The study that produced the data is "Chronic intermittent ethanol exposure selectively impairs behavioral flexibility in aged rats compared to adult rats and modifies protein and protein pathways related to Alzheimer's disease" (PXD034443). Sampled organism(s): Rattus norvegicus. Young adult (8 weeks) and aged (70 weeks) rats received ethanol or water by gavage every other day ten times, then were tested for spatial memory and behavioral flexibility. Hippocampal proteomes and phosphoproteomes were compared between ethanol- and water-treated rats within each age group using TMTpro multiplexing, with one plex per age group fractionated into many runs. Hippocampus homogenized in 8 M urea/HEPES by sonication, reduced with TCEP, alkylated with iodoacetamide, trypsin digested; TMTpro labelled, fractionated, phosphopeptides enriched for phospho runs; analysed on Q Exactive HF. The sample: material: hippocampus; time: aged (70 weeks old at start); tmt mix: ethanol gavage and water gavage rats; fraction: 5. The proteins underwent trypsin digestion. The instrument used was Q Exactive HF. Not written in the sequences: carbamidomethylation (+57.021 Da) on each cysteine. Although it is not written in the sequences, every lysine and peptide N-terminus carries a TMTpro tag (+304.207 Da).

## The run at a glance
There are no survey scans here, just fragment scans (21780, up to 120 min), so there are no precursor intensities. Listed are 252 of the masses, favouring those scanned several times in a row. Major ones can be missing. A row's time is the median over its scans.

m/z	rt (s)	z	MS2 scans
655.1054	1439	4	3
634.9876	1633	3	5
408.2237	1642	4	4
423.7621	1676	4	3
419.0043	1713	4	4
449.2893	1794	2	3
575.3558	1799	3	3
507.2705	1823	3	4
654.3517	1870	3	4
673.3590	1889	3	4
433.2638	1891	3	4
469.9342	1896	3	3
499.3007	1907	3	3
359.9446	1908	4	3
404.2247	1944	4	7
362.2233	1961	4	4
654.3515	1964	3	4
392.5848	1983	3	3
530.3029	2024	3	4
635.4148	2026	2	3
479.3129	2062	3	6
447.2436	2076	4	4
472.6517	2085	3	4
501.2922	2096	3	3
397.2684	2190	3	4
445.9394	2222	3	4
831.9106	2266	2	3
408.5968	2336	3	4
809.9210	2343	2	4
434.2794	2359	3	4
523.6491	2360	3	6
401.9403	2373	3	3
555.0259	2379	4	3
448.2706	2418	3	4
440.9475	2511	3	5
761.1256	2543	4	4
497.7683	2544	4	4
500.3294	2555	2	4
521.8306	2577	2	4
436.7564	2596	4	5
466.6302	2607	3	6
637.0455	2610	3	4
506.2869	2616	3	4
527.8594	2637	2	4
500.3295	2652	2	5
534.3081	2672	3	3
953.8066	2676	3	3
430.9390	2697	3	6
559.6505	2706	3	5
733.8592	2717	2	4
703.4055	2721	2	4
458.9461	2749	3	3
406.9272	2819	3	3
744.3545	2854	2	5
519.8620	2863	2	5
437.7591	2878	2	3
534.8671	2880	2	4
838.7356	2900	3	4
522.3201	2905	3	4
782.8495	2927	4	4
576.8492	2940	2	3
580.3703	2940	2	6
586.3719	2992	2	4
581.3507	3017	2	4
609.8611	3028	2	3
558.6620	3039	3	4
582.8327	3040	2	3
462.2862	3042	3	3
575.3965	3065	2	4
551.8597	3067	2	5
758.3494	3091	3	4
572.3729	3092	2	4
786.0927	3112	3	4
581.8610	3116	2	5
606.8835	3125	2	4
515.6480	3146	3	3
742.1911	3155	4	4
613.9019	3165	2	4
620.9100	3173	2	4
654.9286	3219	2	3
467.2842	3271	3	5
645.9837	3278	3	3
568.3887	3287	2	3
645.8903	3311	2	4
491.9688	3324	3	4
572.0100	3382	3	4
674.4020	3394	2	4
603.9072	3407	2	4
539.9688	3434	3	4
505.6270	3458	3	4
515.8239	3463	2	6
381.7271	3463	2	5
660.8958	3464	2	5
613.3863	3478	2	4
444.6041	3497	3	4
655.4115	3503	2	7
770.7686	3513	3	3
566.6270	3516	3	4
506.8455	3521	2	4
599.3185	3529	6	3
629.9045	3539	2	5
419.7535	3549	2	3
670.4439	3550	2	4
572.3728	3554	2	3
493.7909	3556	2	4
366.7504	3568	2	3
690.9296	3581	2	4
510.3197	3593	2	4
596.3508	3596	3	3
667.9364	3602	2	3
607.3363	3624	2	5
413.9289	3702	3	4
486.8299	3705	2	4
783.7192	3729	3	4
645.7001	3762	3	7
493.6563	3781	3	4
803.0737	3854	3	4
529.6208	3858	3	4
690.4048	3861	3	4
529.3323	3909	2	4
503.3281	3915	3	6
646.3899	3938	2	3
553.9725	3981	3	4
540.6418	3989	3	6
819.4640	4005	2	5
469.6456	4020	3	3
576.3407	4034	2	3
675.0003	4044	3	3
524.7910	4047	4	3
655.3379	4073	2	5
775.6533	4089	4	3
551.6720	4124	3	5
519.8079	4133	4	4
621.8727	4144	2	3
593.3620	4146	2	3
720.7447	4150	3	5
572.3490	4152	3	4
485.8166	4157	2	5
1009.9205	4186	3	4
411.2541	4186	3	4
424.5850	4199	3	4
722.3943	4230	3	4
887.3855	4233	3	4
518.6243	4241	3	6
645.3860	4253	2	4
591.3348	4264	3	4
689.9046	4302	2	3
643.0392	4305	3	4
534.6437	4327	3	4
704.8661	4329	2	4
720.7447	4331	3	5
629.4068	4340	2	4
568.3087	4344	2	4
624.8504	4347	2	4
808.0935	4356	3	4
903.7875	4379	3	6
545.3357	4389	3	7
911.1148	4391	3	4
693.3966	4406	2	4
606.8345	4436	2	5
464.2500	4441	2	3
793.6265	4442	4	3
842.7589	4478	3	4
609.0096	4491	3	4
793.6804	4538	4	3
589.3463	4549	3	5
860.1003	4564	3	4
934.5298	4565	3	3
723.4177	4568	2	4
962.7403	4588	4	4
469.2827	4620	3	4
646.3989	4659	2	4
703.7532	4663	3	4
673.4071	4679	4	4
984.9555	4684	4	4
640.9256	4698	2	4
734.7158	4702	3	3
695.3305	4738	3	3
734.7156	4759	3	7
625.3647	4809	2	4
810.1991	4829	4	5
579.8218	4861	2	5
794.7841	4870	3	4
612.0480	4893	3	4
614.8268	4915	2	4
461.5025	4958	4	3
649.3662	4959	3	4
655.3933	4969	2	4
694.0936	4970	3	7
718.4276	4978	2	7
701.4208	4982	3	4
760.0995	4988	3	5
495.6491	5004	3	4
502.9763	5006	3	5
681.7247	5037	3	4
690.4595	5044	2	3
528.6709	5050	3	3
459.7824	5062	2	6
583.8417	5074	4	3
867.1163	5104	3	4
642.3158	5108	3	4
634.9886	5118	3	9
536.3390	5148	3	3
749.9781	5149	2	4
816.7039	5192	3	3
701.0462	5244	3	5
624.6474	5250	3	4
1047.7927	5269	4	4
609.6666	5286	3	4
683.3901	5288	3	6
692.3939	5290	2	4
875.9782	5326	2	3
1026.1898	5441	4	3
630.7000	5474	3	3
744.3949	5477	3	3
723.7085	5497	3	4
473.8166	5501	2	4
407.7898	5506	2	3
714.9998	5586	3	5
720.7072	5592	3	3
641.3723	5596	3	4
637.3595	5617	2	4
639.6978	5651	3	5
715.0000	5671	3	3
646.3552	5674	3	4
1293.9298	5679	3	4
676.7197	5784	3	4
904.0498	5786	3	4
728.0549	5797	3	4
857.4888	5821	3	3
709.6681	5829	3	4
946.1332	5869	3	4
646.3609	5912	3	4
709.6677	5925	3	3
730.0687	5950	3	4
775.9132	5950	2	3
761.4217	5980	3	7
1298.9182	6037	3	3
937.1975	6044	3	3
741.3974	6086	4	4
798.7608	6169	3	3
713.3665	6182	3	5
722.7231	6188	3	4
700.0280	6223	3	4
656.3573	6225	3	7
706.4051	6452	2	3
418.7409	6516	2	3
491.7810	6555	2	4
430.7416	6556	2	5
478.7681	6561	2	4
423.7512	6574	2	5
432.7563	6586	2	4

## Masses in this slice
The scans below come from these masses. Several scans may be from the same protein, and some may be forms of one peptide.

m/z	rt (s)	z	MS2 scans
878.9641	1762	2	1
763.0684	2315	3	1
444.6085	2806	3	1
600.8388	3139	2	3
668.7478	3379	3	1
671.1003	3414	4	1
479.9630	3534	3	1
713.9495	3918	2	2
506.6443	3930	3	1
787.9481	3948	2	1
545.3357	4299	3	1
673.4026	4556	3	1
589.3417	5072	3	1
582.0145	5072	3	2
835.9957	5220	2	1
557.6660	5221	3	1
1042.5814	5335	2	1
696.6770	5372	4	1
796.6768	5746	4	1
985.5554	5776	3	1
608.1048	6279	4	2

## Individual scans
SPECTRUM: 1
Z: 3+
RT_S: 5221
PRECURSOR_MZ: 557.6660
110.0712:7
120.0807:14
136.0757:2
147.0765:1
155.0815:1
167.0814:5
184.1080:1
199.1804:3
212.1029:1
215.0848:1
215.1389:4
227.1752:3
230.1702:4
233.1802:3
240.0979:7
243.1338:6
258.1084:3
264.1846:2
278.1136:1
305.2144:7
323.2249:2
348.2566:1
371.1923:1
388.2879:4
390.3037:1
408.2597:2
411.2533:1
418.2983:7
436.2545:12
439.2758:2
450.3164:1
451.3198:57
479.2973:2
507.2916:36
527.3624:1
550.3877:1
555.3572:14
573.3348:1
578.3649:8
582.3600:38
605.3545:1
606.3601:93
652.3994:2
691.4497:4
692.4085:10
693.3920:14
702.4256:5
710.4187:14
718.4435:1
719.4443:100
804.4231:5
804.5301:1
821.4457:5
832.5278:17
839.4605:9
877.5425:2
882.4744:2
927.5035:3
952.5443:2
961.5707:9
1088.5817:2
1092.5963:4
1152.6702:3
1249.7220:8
ID: MAVLLEQMK (prob. 0.99)
Peak annotations: {"199.1804": "int. LL-CO", "215.1389": "int. LE-CO", "227.1752": "int. LL", "240.0979": "int. EQ-H2O", "243.1338": "int. LE", "258.1084": "int. EQ", "305.2144": "whole tag", "371.1923": "int. LEQ", "408.2597": "a1", "436.2545": "b1", "451.3198": "y1", "479.2973": "a2", "507.2916": "b2", "578.3649": "a3", "582.3600": "y2", "606.3601": "b3", "691.4497": "a4", "692.4085": "y3-H2O", "693.3920": "y3-NH3", "710.4187": "y3", "719.4443": "b4", "804.5301": "a5", "821.4457": "y4-H2O", "832.5278": "b5", "839.4605": "y4", "952.5443": "y5", "961.5707": "b6"}

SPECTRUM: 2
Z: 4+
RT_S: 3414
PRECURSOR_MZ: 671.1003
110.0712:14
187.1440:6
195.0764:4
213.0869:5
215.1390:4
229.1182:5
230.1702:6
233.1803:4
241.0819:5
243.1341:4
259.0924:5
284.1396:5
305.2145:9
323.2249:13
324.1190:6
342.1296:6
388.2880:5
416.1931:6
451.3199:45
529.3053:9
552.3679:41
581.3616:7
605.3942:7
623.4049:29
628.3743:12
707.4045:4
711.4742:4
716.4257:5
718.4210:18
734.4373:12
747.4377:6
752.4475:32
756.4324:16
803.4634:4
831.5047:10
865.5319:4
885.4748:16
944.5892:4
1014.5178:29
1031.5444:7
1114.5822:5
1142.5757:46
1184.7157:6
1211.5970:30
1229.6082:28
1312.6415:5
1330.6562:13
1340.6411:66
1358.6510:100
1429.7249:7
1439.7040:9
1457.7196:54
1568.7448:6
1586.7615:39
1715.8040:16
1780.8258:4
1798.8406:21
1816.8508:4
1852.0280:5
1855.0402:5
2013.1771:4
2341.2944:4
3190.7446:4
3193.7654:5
ID: SHVQEEQSEVEETIEATK (prob. 0.99)
Peak annotations: {"110.0712": "Imm-H", "187.1440": "int. TI-CO", "215.1390": "int. TI", "229.1182": "int. EV", "241.0819": "int. EE-H2O", "243.1341": "int. IE", "259.0924": "int. EE", "305.2145": "whole tag", "451.3199": "y1", "529.3053": "b2", "552.3679": "y2", "605.3942": "y3-H2O", "623.4049": "y3", "628.3743": "b3", "734.4373": "y4-H2O", "752.4475": "y4", "756.4324": "b4", "865.5319": "y5", "885.4748": "b5", "1014.5178": "b6", "1114.5822": "a7", "1142.5757": "b7", "1211.5970": "b8-H2O", "1229.6082": "b8", "1330.6562": "a9", "1340.6411": "b9-H2O", "1358.6510": "b9", "1429.7249": "a10", "1439.7040": "b10-H2O", "1457.7196": "b10", "1568.7448": "b11-H2O", "1586.7615": "b11", "1715.8040": "b12", "1798.8406": "b13-H2O", "1816.8508": "b13"}

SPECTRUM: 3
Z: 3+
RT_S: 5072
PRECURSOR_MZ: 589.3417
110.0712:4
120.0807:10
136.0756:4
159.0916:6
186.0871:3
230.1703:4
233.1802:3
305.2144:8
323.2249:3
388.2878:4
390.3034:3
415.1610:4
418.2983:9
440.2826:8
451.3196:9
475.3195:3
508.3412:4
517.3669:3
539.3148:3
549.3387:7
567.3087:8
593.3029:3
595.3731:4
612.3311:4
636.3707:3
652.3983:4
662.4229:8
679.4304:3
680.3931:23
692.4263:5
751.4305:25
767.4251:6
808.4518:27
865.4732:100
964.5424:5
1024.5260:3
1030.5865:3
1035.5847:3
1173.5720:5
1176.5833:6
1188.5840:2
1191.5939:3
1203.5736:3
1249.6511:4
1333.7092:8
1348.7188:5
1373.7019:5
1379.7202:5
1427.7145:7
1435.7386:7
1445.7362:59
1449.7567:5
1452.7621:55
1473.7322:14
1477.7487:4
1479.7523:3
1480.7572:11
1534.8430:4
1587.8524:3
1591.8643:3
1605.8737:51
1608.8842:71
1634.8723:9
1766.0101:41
ID: no reliable match

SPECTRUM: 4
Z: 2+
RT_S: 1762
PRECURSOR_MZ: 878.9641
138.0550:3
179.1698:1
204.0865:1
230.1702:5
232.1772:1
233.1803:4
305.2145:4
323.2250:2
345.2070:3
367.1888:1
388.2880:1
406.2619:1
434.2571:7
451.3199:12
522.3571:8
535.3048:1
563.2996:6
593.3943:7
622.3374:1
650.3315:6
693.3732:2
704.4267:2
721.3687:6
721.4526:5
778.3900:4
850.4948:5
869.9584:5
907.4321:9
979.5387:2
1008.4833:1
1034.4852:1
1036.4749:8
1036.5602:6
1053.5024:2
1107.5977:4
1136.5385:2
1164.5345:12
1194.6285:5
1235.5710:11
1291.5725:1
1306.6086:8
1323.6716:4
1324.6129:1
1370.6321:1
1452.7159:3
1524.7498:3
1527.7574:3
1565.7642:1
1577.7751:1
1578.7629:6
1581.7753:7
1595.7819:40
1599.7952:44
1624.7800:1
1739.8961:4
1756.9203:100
ID: EESAGEEQAAK (prob. 0.99)
Peak annotations: {"305.2145": "whole tag", "406.2619": "a1", "434.2571": "b1", "451.3199": "y1", "522.3571": "y2", "535.3048": "a2", "563.2996": "b2", "593.3943": "y3", "622.3374": "a3", "650.3315": "b3", "693.3732": "a4", "704.4267": "y4-NH3", "721.3687": "b4", "721.4526": "y4", "778.3900": "b5", "850.4948": "y5", "869.9584": "precursor-H2O++", "907.4321": "b6", "979.5387": "y6", "1008.4833": "a7", "1036.4749": "b7", "1036.5602": "y7", "1107.5977": "y8", "1136.5385": "a8", "1164.5345": "b8", "1194.6285": "y9", "1235.5710": "b9", "1306.6086": "b10", "1323.6716": "y10", "1756.9203": "precursor"}

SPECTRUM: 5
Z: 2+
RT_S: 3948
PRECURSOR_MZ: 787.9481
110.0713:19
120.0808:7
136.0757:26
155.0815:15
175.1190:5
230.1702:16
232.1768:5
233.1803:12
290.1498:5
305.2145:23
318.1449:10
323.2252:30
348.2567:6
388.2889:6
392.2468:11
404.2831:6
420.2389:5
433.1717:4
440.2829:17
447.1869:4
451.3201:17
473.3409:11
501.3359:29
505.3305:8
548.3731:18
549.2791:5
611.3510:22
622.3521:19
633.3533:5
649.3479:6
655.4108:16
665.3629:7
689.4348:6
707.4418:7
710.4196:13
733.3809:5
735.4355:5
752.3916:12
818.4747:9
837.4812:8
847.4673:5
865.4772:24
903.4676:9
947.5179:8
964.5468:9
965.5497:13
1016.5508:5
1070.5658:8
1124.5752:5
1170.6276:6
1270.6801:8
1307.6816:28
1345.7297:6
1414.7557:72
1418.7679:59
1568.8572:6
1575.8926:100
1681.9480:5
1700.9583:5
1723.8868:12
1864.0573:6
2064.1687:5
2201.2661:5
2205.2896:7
ID: SLCSLVCK (prob. 0.99)
Peak annotations: {"305.2145": "whole tag", "392.2468": "b1", "451.3201": "y1", "505.3305": "b2", "611.3510": "y2", "665.3629": "b3", "710.4196": "y3", "752.3916": "b4", "837.4812": "a5", "847.4673": "b5-H2O", "865.4772": "b5", "964.5468": "b6", "1070.5658": "y6", "1124.5752": "b7"}

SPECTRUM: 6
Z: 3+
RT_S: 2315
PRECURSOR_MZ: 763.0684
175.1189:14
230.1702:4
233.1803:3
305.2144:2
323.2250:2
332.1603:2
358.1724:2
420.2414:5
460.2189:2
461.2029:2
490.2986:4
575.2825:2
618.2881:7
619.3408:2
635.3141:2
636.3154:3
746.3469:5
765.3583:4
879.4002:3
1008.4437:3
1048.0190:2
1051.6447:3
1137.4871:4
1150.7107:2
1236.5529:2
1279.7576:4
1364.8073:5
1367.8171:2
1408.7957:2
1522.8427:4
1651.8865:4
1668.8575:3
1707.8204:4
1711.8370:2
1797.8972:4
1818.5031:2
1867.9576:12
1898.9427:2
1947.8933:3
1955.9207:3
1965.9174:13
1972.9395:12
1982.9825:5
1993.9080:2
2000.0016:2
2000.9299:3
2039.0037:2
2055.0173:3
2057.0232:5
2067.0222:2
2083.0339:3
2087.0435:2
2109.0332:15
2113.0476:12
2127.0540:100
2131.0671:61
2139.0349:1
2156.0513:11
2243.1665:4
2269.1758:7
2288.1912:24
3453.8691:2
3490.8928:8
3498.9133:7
ID: DSEENEEVKETTLR (prob. 0.99)
Peak annotations: {"175.1189": "y1", "305.2144": "whole tag", "420.2414": "b1", "490.2986": "y4", "619.3408": "y5", "636.3154": "b3", "765.3583": "b4", "879.4002": "b5", "1008.4437": "b6", "1051.6447": "y6", "1137.4871": "b7", "1150.7107": "y7", "1236.5529": "b8", "1279.7576": "y8", "1408.7957": "y9", "1522.8427": "y10", "1651.8865": "y11", "1668.8575": "b9", "1797.8972": "b10", "1867.9576": "y13", "1898.9427": "b11", "1982.9825": "b12-NH3", "2000.0016": "b12"}

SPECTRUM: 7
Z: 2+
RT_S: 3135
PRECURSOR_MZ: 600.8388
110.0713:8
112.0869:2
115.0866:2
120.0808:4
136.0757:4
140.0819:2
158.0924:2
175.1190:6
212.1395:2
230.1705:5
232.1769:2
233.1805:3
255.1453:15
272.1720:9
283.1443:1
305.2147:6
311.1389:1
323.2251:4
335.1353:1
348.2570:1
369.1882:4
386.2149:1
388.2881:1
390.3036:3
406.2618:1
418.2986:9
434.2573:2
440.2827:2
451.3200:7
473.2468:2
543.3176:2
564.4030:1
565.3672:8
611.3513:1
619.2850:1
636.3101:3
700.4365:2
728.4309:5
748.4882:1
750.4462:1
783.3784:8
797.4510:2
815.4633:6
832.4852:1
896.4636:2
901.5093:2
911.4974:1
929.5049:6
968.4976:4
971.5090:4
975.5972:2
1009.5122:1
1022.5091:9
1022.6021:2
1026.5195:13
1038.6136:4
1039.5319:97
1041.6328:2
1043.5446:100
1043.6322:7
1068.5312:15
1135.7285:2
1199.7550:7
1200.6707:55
ID: LFYSNPR (prob. 0.99)
Peak annotations: {"112.0869": "Imm-R-NH3", "120.0808": "Imm-F", "136.0757": "Imm-Y", "158.0924": "y1-NH3", "175.1190": "y1", "255.1453": "y2-NH3", "272.1720": "y2", "305.2147": "whole tag", "369.1882": "y3-NH3", "386.2149": "y3", "390.3036": "a1", "418.2986": "b1", "473.2468": "y4", "565.3672": "b2", "619.2850": "y5-NH3", "636.3101": "y5", "700.4365": "a3", "728.4309": "b3", "783.3784": "y6", "797.4510": "b4-H2O", "815.4633": "b4", "901.5093": "a5", "911.4974": "b5-H2O", "929.5049": "b5", "1200.6707": "precursor"}

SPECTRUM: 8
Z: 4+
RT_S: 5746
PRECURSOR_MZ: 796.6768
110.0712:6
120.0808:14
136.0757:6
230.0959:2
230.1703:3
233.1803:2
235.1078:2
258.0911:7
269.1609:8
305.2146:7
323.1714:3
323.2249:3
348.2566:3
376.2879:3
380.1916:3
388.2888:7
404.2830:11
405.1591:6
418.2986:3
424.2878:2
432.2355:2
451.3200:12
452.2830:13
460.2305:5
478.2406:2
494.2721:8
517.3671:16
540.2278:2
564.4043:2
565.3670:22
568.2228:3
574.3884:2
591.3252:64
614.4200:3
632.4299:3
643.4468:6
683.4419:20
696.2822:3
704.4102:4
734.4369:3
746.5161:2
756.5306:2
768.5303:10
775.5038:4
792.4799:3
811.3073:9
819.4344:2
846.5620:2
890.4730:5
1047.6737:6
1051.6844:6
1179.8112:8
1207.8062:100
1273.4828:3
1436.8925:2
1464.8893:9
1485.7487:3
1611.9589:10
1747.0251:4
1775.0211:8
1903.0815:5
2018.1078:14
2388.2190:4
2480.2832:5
ID: FIPLKPCFYQDFEADIPPQHL (prob. 0.99)
Peak annotations: {"110.0712": "Imm-H", "120.0808": "Imm-F", "136.0757": "Imm-Y", "230.0959": "int. PC-CO", "258.0911": "int. PC", "269.1609": "y2", "305.2146": "whole tag", "323.1714": "int. PPQ", "380.1916": "y3-NH3", "405.1591": "int. PCF", "424.2878": "a1", "452.2830": "b1", "460.2305": "int. PPQH", "494.2721": "y4", "565.3670": "b2", "568.2228": "int. PCFY", "591.3252": "y5", "643.4468": "int. PLK", "696.2822": "int. PCFYQ", "704.4102": "y6", "756.5306": "int. IPLK", "775.5038": "b4", "811.3073": "int. PCFYQD", "819.4344": "y7", "890.4730": "y8", "1179.8112": "a5", "1207.8062": "b5", "1436.8925": "a7", "1464.8893": "b7", "1611.9589": "b8", "1747.0251": "a9", "1775.0211": "b9", "1903.0815": "b10", "2018.1078": "b11", "2480.2832": "b15"}

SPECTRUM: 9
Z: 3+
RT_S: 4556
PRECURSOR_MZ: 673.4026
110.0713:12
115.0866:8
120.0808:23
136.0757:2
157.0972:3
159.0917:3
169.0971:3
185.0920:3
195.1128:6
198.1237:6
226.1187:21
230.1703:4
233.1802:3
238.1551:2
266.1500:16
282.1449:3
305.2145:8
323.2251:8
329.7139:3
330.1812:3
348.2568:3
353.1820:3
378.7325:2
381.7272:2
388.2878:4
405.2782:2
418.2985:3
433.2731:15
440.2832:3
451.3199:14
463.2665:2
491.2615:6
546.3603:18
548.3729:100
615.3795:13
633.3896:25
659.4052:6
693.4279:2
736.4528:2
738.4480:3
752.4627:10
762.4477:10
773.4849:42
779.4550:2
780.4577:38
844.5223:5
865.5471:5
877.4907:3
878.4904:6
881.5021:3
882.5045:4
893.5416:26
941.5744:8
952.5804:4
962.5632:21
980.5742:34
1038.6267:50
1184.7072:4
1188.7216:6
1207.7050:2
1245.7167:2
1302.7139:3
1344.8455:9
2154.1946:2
ID: QLSFISPPAPQPK (prob. 0.99)
Peak annotations: {"120.0808": "Imm-F", "157.0972": "int. SP-CO", "169.0971": "int. PA", "185.0920": "int. SP", "195.1128": "int. PP", "198.1237": "int. PQ-CO", "226.1187": "int. PQ", "266.1500": "int. PPA", "282.1449": "int. SPP", "305.2145": "whole tag", "353.1820": "int. SPPA", "378.7325": "y4-NH3++", "405.2782": "a1", "433.2731": "b1", "451.3199": "y1", "491.2615": "int. PPAPQ", "546.3603": "b2", "548.3729": "y2", "615.3795": "b3-H2O", "633.3896": "b3", "659.4052": "y3-NH3", "752.4627": "a4", "762.4477": "b4-H2O", "773.4849": "y4", "780.4577": "b4", "844.5223": "y5", "865.5471": "a5", "893.5416": "b5", "941.5744": "y6", "952.5804": "a6", "962.5632": "b6-H2O", "980.5742": "b6", "1038.6267": "y7", "1245.7167": "b9"}

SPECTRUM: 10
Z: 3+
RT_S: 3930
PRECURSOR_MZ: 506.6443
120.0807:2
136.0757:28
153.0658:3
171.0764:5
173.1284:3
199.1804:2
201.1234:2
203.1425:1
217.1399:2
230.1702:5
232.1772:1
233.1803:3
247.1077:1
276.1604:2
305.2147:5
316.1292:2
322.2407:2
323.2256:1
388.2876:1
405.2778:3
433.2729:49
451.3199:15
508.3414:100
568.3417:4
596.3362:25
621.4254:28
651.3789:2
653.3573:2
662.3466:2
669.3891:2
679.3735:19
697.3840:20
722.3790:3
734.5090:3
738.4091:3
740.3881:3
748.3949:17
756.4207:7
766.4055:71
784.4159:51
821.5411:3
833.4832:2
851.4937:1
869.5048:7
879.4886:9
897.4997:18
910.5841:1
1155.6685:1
ID: QYTSLLGK (prob. 0.99)
Peak annotations: {"136.0757": "Imm-Y", "173.1284": "int. SL-CO", "201.1234": "int. SL", "305.2147": "whole tag", "405.2778": "a1", "433.2729": "b1", "451.3199": "y1", "508.3414": "y2", "568.3417": "a2", "596.3362": "b2", "621.4254": "y3", "669.3891": "a3", "679.3735": "b3-H2O", "697.3840": "b3", "734.5090": "y4", "756.4207": "a4", "766.4055": "b4-H2O", "784.4159": "b4", "821.5411": "y5", "869.5048": "a5", "879.4886": "b5-H2O", "897.4997": "b5"}

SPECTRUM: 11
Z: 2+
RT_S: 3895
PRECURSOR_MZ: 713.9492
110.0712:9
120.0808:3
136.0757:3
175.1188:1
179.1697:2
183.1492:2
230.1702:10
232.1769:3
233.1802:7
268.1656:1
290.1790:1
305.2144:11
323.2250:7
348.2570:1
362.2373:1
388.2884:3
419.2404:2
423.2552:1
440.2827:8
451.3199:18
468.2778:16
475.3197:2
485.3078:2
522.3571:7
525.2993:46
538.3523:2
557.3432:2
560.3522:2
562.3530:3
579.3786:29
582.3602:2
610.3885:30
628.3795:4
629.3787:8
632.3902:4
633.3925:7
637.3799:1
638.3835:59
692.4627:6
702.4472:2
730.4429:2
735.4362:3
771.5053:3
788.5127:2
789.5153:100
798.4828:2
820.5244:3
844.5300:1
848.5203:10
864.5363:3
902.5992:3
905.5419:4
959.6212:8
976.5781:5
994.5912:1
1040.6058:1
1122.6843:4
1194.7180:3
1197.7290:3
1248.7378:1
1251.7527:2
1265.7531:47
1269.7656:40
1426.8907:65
ID: YGIPIGAK (prob. 0.99)
Peak annotations: {"136.0757": "Imm-Y", "268.1656": "int. GIP", "305.2144": "whole tag", "440.2827": "a1", "451.3199": "y1", "468.2778": "b1", "522.3571": "y2", "525.2993": "b2", "562.3530": "y3-NH3", "579.3786": "y3", "610.3885": "a3", "638.3835": "b3", "692.4627": "y4", "735.4362": "b4", "789.5153": "y5", "820.5244": "a5", "848.5203": "b5", "902.5992": "y6", "905.5419": "b6", "959.6212": "y7", "976.5781": "b7", "1426.8907": "precursor"}

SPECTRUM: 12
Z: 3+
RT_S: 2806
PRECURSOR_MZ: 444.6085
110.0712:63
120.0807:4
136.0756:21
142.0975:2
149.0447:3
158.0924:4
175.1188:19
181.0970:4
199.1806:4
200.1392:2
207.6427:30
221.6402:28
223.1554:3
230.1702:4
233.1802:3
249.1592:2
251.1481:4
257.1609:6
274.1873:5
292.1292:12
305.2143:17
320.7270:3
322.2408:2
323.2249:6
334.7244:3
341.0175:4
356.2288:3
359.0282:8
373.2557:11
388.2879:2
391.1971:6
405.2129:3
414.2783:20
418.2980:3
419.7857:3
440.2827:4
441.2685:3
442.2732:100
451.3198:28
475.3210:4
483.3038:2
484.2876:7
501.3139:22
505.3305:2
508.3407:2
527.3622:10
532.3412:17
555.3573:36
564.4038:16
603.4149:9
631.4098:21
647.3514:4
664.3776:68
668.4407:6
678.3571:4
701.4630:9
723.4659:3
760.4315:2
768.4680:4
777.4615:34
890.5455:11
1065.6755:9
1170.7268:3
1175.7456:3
ID: HLLYQVVR (prob. 0.99)
Peak annotations: {"110.0712": "Imm-H", "136.0756": "Imm-Y", "158.0924": "y1-NH3", "175.1188": "y1", "221.6402": "b1++", "257.1609": "y2-NH3", "274.1873": "y2", "292.1292": "int. YQ", "305.2143": "whole tag", "334.7244": "b3++", "356.2288": "y3-NH3", "373.2557": "y3", "391.1971": "int. YQV", "405.2129": "int. LYQ", "414.2783": "a1", "442.2732": "b1", "483.3038": "y4-H2O", "484.2876": "y4-NH3", "501.3139": "y4", "527.3622": "a2", "555.3573": "b2", "647.3514": "y5-NH3", "664.3776": "y5", "668.4407": "b3", "760.4315": "y6-NH3", "777.4615": "y6", "890.5455": "y7"}

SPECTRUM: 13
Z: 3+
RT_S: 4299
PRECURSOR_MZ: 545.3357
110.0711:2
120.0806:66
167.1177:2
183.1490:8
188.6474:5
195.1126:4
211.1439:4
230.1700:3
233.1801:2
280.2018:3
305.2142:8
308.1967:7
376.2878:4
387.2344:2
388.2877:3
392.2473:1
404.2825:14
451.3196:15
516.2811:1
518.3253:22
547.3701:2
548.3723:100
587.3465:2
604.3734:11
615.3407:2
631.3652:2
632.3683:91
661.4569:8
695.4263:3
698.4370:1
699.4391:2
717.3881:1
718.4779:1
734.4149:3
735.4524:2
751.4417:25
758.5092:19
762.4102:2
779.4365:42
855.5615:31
ID: VNNFPPLPK (prob. 0.99)
Peak annotations: {"120.0806": "Imm-F", "167.1177": "int. PP-CO", "183.1490": "int. PL-CO", "195.1126": "int. PP", "211.1439": "int. PL", "305.2142": "whole tag", "308.1967": "int. PPL", "376.2878": "a1", "404.2825": "b1", "451.3196": "y1", "518.3253": "b2", "548.3723": "y2", "604.3734": "a3", "615.3407": "b3-NH3", "632.3683": "b3", "661.4569": "y3", "751.4417": "a4", "758.5092": "y4", "762.4102": "b4-NH3", "779.4365": "b4", "855.5615": "y5"}

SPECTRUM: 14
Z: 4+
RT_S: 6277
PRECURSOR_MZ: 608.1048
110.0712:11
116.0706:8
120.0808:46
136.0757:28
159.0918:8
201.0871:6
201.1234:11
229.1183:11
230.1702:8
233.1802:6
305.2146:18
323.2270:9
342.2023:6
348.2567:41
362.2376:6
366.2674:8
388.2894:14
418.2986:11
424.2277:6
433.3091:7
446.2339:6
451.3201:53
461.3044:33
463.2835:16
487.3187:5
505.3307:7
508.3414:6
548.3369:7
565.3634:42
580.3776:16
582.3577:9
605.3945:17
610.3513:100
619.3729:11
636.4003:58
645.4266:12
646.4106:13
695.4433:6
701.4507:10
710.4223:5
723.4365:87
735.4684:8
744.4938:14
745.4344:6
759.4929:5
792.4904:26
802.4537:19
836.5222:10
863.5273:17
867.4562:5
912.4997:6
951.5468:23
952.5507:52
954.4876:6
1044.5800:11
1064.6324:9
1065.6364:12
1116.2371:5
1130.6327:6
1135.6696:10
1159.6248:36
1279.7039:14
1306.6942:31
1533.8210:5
ID: GTFLLDLAETSLAGVANK as its M+1 isotope (prob. 0.99)
Peak annotations: {"120.0808": "Imm-F", "201.0871": "int. AE", "201.1234": "int. SL", "229.1183": "int. LD", "305.2146": "whole tag", "342.2023": "int. LLD", "362.2376": "b1", "433.3091": "y1-H2O", "451.3201": "y1", "463.2835": "b2", "548.3369": "y2-NH3", "565.3634": "y2", "582.3577": "a3", "610.3513": "b3", "619.3729": "y3-NH3", "636.4003": "y3", "695.4433": "a4", "723.4365": "b4", "735.4684": "y4", "792.4904": "y5", "836.5222": "b5", "863.5273": "y6", "951.5468": "b6", "952.5507": "b6 iso1", "1064.6324": "b7", "1065.6364": "b7 iso1", "1135.6696": "b8"}

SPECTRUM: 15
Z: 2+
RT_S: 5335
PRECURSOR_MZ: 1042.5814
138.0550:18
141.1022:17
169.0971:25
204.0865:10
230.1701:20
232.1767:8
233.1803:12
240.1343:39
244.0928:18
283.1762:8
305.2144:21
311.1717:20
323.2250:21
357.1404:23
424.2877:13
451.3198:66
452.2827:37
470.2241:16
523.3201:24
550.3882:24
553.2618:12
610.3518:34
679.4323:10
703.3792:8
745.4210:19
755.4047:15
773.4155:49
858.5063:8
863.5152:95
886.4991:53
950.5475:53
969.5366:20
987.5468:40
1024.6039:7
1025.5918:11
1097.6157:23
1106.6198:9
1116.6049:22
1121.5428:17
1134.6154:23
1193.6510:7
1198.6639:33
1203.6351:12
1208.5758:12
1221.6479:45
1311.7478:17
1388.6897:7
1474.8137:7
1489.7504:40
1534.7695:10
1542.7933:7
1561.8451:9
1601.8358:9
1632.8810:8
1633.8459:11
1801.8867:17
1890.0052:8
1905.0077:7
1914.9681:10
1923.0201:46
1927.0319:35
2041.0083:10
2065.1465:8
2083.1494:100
ID: FASYLTFSPSEVK (prob. 0.99)
Peak annotations: {"305.2144": "whole tag", "424.2877": "a1", "451.3198": "y1", "452.2827": "b1", "523.3201": "b2", "550.3882": "y2", "610.3518": "b3", "679.4323": "y3", "745.4210": "a4", "755.4047": "b4-H2O", "773.4155": "b4", "858.5063": "a5", "863.5152": "y5", "886.4991": "b5", "950.5475": "y6", "969.5366": "b6-H2O", "987.5468": "b6", "1097.6157": "y7", "1106.6198": "a7", "1116.6049": "b7-H2O", "1134.6154": "b7", "1193.6510": "a8", "1198.6639": "y8", "1203.6351": "b8-H2O", "1221.6479": "b8", "1311.7478": "y9", "1474.8137": "y10", "1534.7695": "b11", "1561.8451": "y11", "1632.8810": "y12", "1633.8459": "b12"}

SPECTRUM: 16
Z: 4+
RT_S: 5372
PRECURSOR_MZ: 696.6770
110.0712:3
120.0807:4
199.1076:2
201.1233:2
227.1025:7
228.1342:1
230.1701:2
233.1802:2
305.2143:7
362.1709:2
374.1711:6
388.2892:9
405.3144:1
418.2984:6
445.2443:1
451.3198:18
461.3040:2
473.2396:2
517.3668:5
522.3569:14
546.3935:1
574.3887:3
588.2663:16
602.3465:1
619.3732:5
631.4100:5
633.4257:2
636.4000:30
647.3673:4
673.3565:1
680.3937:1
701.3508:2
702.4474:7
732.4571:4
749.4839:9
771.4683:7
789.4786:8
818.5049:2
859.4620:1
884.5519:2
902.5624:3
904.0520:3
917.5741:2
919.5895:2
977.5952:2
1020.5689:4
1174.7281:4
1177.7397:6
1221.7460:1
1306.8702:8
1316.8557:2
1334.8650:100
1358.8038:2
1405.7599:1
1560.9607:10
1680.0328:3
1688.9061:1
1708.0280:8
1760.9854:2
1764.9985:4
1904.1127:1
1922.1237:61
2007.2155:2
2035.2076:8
ID: LVGGASLKPEFVDIINAK (prob. 0.99)
Peak annotations: {"120.0807": "Imm-F", "199.1076": "int. PE-CO", "201.1233": "int. SL", "227.1025": "int. PE", "228.1342": "int. IN", "305.2143": "whole tag", "362.1709": "int. FVD", "374.1711": "int. PEF", "418.2984": "b1", "451.3198": "y1", "473.2396": "int. PEFV", "517.3668": "b2", "522.3569": "y2", "546.3935": "a3", "574.3887": "b3", "588.2663": "int. PEFVD", "619.3732": "y3-NH3", "631.4100": "b4", "633.4257": "int. SLK", "636.4000": "y3", "701.3508": "int. PEFVDI", "702.4474": "b5", "732.4571": "y4-NH3", "749.4839": "y4", "771.4683": "b6-H2O", "789.4786": "b6", "884.5519": "b7-H2O", "902.5624": "b7", "904.0520": "b12++", "977.5952": "y6", "1306.8702": "a8", "1316.8557": "b8-H2O", "1334.8650": "b8", "1560.9607": "b10", "1680.0328": "a11", "1708.0280": "b11", "1904.1127": "b13-H2O", "1922.1237": "b13", "2007.2155": "a14", "2035.2076": "b14"}

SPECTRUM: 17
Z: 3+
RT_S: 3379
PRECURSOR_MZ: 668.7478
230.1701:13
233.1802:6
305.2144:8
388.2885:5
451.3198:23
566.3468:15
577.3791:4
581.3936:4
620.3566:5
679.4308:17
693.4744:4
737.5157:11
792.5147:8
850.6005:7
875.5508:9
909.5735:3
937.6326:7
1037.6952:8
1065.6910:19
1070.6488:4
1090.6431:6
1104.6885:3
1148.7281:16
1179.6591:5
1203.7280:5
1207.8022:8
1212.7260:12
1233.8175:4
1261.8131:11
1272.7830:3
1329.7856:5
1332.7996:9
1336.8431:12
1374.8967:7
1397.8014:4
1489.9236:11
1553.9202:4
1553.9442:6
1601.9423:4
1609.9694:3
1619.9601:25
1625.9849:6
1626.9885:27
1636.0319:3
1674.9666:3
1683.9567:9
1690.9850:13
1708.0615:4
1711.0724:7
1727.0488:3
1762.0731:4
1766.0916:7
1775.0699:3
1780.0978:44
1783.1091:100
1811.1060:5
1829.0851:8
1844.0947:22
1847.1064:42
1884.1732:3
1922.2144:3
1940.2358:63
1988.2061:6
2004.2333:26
ID: KLSQM(+15.99)ILDK (prob. 0.99)
Peak annotations: {"305.2144": "whole tag", "451.3198": "y1", "566.3468": "y2", "679.4308": "y3", "737.5157": "b1", "792.5147": "y4", "850.6005": "b2", "875.5508": "y5-CH4SO", "937.6326": "b3", "1037.6952": "a4", "1065.6910": "b4", "1090.6431": "y7-CH4SO", "1148.7281": "b5-CH4SO", "1203.7280": "y8-CH4SO", "1212.7260": "b5", "1261.8131": "b6-CH4SO", "1374.8967": "b7-CH4SO", "1489.9236": "b8-CH4SO", "1553.9202": "b8", "2004.2333": "precursor"}

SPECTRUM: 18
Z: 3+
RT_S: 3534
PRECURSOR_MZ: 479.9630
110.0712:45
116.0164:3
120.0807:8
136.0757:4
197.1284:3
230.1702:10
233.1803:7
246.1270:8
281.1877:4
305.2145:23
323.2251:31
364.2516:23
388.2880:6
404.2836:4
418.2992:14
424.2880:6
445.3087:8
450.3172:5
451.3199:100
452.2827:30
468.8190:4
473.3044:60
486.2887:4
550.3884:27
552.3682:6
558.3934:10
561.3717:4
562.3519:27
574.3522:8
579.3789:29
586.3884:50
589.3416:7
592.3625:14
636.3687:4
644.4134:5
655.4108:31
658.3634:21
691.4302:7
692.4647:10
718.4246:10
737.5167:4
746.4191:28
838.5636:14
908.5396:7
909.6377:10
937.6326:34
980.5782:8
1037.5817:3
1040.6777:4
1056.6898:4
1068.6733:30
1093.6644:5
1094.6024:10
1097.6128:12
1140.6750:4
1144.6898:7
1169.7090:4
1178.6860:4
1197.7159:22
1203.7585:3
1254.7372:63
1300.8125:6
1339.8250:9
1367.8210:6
ID: PALCIQK (prob. 0.98)
Peak annotations: {"305.2145": "whole tag", "445.3087": "a2", "451.3199": "y1", "473.3044": "b2", "558.3934": "a3", "561.3717": "y2-H2O", "562.3519": "y2-NH3", "579.3789": "y2", "586.3884": "b3", "692.4647": "y3", "718.4246": "a4", "746.4191": "b4"}

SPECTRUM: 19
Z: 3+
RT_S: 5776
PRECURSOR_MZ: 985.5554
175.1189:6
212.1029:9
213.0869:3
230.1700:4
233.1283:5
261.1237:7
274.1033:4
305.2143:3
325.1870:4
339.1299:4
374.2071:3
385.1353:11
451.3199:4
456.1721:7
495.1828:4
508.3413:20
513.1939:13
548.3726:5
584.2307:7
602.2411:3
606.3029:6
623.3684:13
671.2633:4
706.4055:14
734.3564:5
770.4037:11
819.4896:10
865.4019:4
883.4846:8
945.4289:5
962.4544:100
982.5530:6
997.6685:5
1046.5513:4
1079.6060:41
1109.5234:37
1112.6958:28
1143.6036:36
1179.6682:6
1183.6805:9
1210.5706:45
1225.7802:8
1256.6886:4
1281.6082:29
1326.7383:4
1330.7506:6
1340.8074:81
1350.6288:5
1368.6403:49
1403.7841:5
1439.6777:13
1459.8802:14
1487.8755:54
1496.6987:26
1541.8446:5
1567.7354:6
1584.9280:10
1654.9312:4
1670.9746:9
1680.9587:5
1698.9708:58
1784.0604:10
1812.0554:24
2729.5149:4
ID: FKLDLDFPNLPYLM(+15.99)DGK (prob. 0.99)
Peak annotations: {"305.2143": "whole tag", "325.1870": "int. PNL", "374.2071": "int. LPY", "451.3199": "y1", "508.3413": "y2", "623.3684": "y3", "706.4055": "y4-CH4SO", "770.4037": "y4", "819.4896": "y5-CH4SO", "883.4846": "y5", "982.5530": "y6-CH4SO", "997.6685": "b3", "1046.5513": "y6", "1079.6060": "y7-CH4SO", "1112.6958": "b4", "1143.6036": "y7", "1225.7802": "b5", "1256.6886": "y8", "1340.8074": "b6", "1403.7841": "y10-CH4SO", "1459.8802": "a7", "1487.8755": "b7", "1584.9280": "b8", "1670.9746": "a9", "1680.9587": "b9-H2O", "1698.9708": "b9", "1784.0604": "a10", "1812.0554": "b10"}

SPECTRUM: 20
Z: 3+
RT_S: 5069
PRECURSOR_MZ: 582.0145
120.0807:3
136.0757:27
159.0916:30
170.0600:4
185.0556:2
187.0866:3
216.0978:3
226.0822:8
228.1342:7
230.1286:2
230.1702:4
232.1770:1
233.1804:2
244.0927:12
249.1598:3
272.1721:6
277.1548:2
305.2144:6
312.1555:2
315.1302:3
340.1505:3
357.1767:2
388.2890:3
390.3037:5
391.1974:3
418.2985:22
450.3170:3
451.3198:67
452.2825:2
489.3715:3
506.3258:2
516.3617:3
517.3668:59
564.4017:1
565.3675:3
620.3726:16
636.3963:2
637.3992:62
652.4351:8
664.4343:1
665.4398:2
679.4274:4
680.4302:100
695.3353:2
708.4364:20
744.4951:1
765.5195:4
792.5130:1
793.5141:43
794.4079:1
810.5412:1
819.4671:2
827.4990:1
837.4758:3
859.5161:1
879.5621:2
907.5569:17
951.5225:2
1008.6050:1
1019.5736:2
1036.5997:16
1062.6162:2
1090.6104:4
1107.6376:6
ID: LVYLNEAWK (prob. 0.99)
Peak annotations: {"136.0757": "Imm-Y", "159.0916": "Imm-W", "216.0978": "int. NE-CO", "226.0822": "int. NE-H2O", "228.1342": "int. LN", "244.0927": "int. NE", "249.1598": "int. YL-CO", "277.1548": "int. YL", "305.2144": "whole tag", "315.1302": "int. NEA", "357.1767": "int. LNE", "390.3037": "a1", "391.1974": "int. YLN", "418.2985": "b1", "451.3198": "y1", "489.3715": "a2", "517.3668": "b2", "620.3726": "y2-NH3", "637.3992": "y2", "652.4351": "a3", "680.4302": "b3", "708.4364": "y3", "765.5195": "a4", "793.5141": "b4", "819.4671": "y4-H2O", "837.4758": "y4", "879.5621": "a5", "907.5569": "b5", "951.5225": "y5", "1008.6050": "a6", "1019.5736": "b6-NH3", "1036.5997": "b6", "1090.6104": "b7-NH3", "1107.6376": "b7"}

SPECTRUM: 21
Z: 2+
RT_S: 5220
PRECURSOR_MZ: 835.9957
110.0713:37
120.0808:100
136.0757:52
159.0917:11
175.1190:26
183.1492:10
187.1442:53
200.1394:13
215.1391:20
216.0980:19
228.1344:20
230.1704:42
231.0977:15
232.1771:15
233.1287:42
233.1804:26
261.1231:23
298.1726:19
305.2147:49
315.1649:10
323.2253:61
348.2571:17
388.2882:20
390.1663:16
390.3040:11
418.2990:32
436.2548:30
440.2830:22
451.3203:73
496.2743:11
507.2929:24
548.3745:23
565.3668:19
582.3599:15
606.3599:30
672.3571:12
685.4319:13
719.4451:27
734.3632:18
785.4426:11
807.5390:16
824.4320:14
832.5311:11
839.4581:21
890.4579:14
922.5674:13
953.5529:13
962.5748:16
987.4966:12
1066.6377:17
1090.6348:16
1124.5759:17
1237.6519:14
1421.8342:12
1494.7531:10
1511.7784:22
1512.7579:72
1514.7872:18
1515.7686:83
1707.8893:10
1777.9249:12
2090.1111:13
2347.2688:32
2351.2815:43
Same neutral mass as scan 1, at another charge and at about the same time. Recurring here: scan 1's b1, b2, b3, b4, b5, y1, y2 and y4.
ID: MAVLLEQMK (prob. 0.90)
Peak annotations: {"305.2147": "whole tag", "436.2548": "b1", "451.3203": "y1", "507.2929": "b2", "582.3599": "y2", "606.3599": "b3", "719.4451": "b4", "832.5311": "b5", "839.4581": "y4"}

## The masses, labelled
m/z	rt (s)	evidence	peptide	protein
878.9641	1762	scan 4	EESAGEEQAAK	Nefl
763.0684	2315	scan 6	DSEENEEVKETTLR	Cdkl5
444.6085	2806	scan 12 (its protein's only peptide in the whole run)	HLLYQVVR	Cspg4 (rests on one peptide)
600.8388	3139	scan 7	LFYSNPR	Cdkl5
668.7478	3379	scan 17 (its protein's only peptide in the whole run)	KLSQM(+15.99)ILDK	Psmd11 (rests on one peptide)
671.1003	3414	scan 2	SHVQEEQSEVEETIEATK	Nefl
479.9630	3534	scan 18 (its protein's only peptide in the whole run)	PALCIQK	Sgsm1 (rests on one peptide)
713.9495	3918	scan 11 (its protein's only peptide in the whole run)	YGIPIGAK	Vwa8 (rests on one peptide)
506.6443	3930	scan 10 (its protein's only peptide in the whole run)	QYTSLLGK	Diablo (rests on one peptide)
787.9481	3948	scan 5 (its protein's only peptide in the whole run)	SLCSLVCK	Fggy (rests on one peptide)
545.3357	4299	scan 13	VNNFPPLPK	Scamp5
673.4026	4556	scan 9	QLSFISPPAPQPK	Prpf3
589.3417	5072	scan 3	unknown	-
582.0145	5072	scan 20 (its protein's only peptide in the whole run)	LVYLNEAWK	Vkorc1l1 (rests on one peptide)
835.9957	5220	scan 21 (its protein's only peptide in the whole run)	MAVLLEQMK	Nasp (rests on one peptide)
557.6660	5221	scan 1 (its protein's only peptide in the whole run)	MAVLLEQMK	Nasp (rests on one peptide)
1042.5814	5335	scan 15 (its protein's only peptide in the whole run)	FASYLTFSPSEVK	Aldh18a1 (rests on one peptide)
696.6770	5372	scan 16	LVGGASLKPEFVDIINAK	Tpi1
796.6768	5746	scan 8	FIPLKPCFYQDFEADIPPQHL	Scamp5
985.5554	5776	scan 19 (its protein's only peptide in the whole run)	FKLDLDFPNLPYLM(+15.99)DGK	Gstm5 (rests on one peptide)
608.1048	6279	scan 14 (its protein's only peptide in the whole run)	GTFLLDLAETSLAGVANK as its M+1 isotope	Slc4a1 (rests on one peptide)

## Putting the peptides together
- Scans 2 and 4: 2 peptides of Neurofilament light polypeptide (Nefl, P19527). These scans cover residues 446-463 and 529-539 of its 542 residues.
- Scans 6 and 7: 2 peptides of Cyclin-dependent kinase-like 5 (Cdkl5, A0ABK0LP10). These scans cover residues 46-59 and 237-243 of its 1001 residues.
- Scans 8 and 13: 2 peptides of Secretory carrier-associated membrane protein 5 (Scamp5, Q9JKE3). These scans cover residues 5-34 of its 235 residues.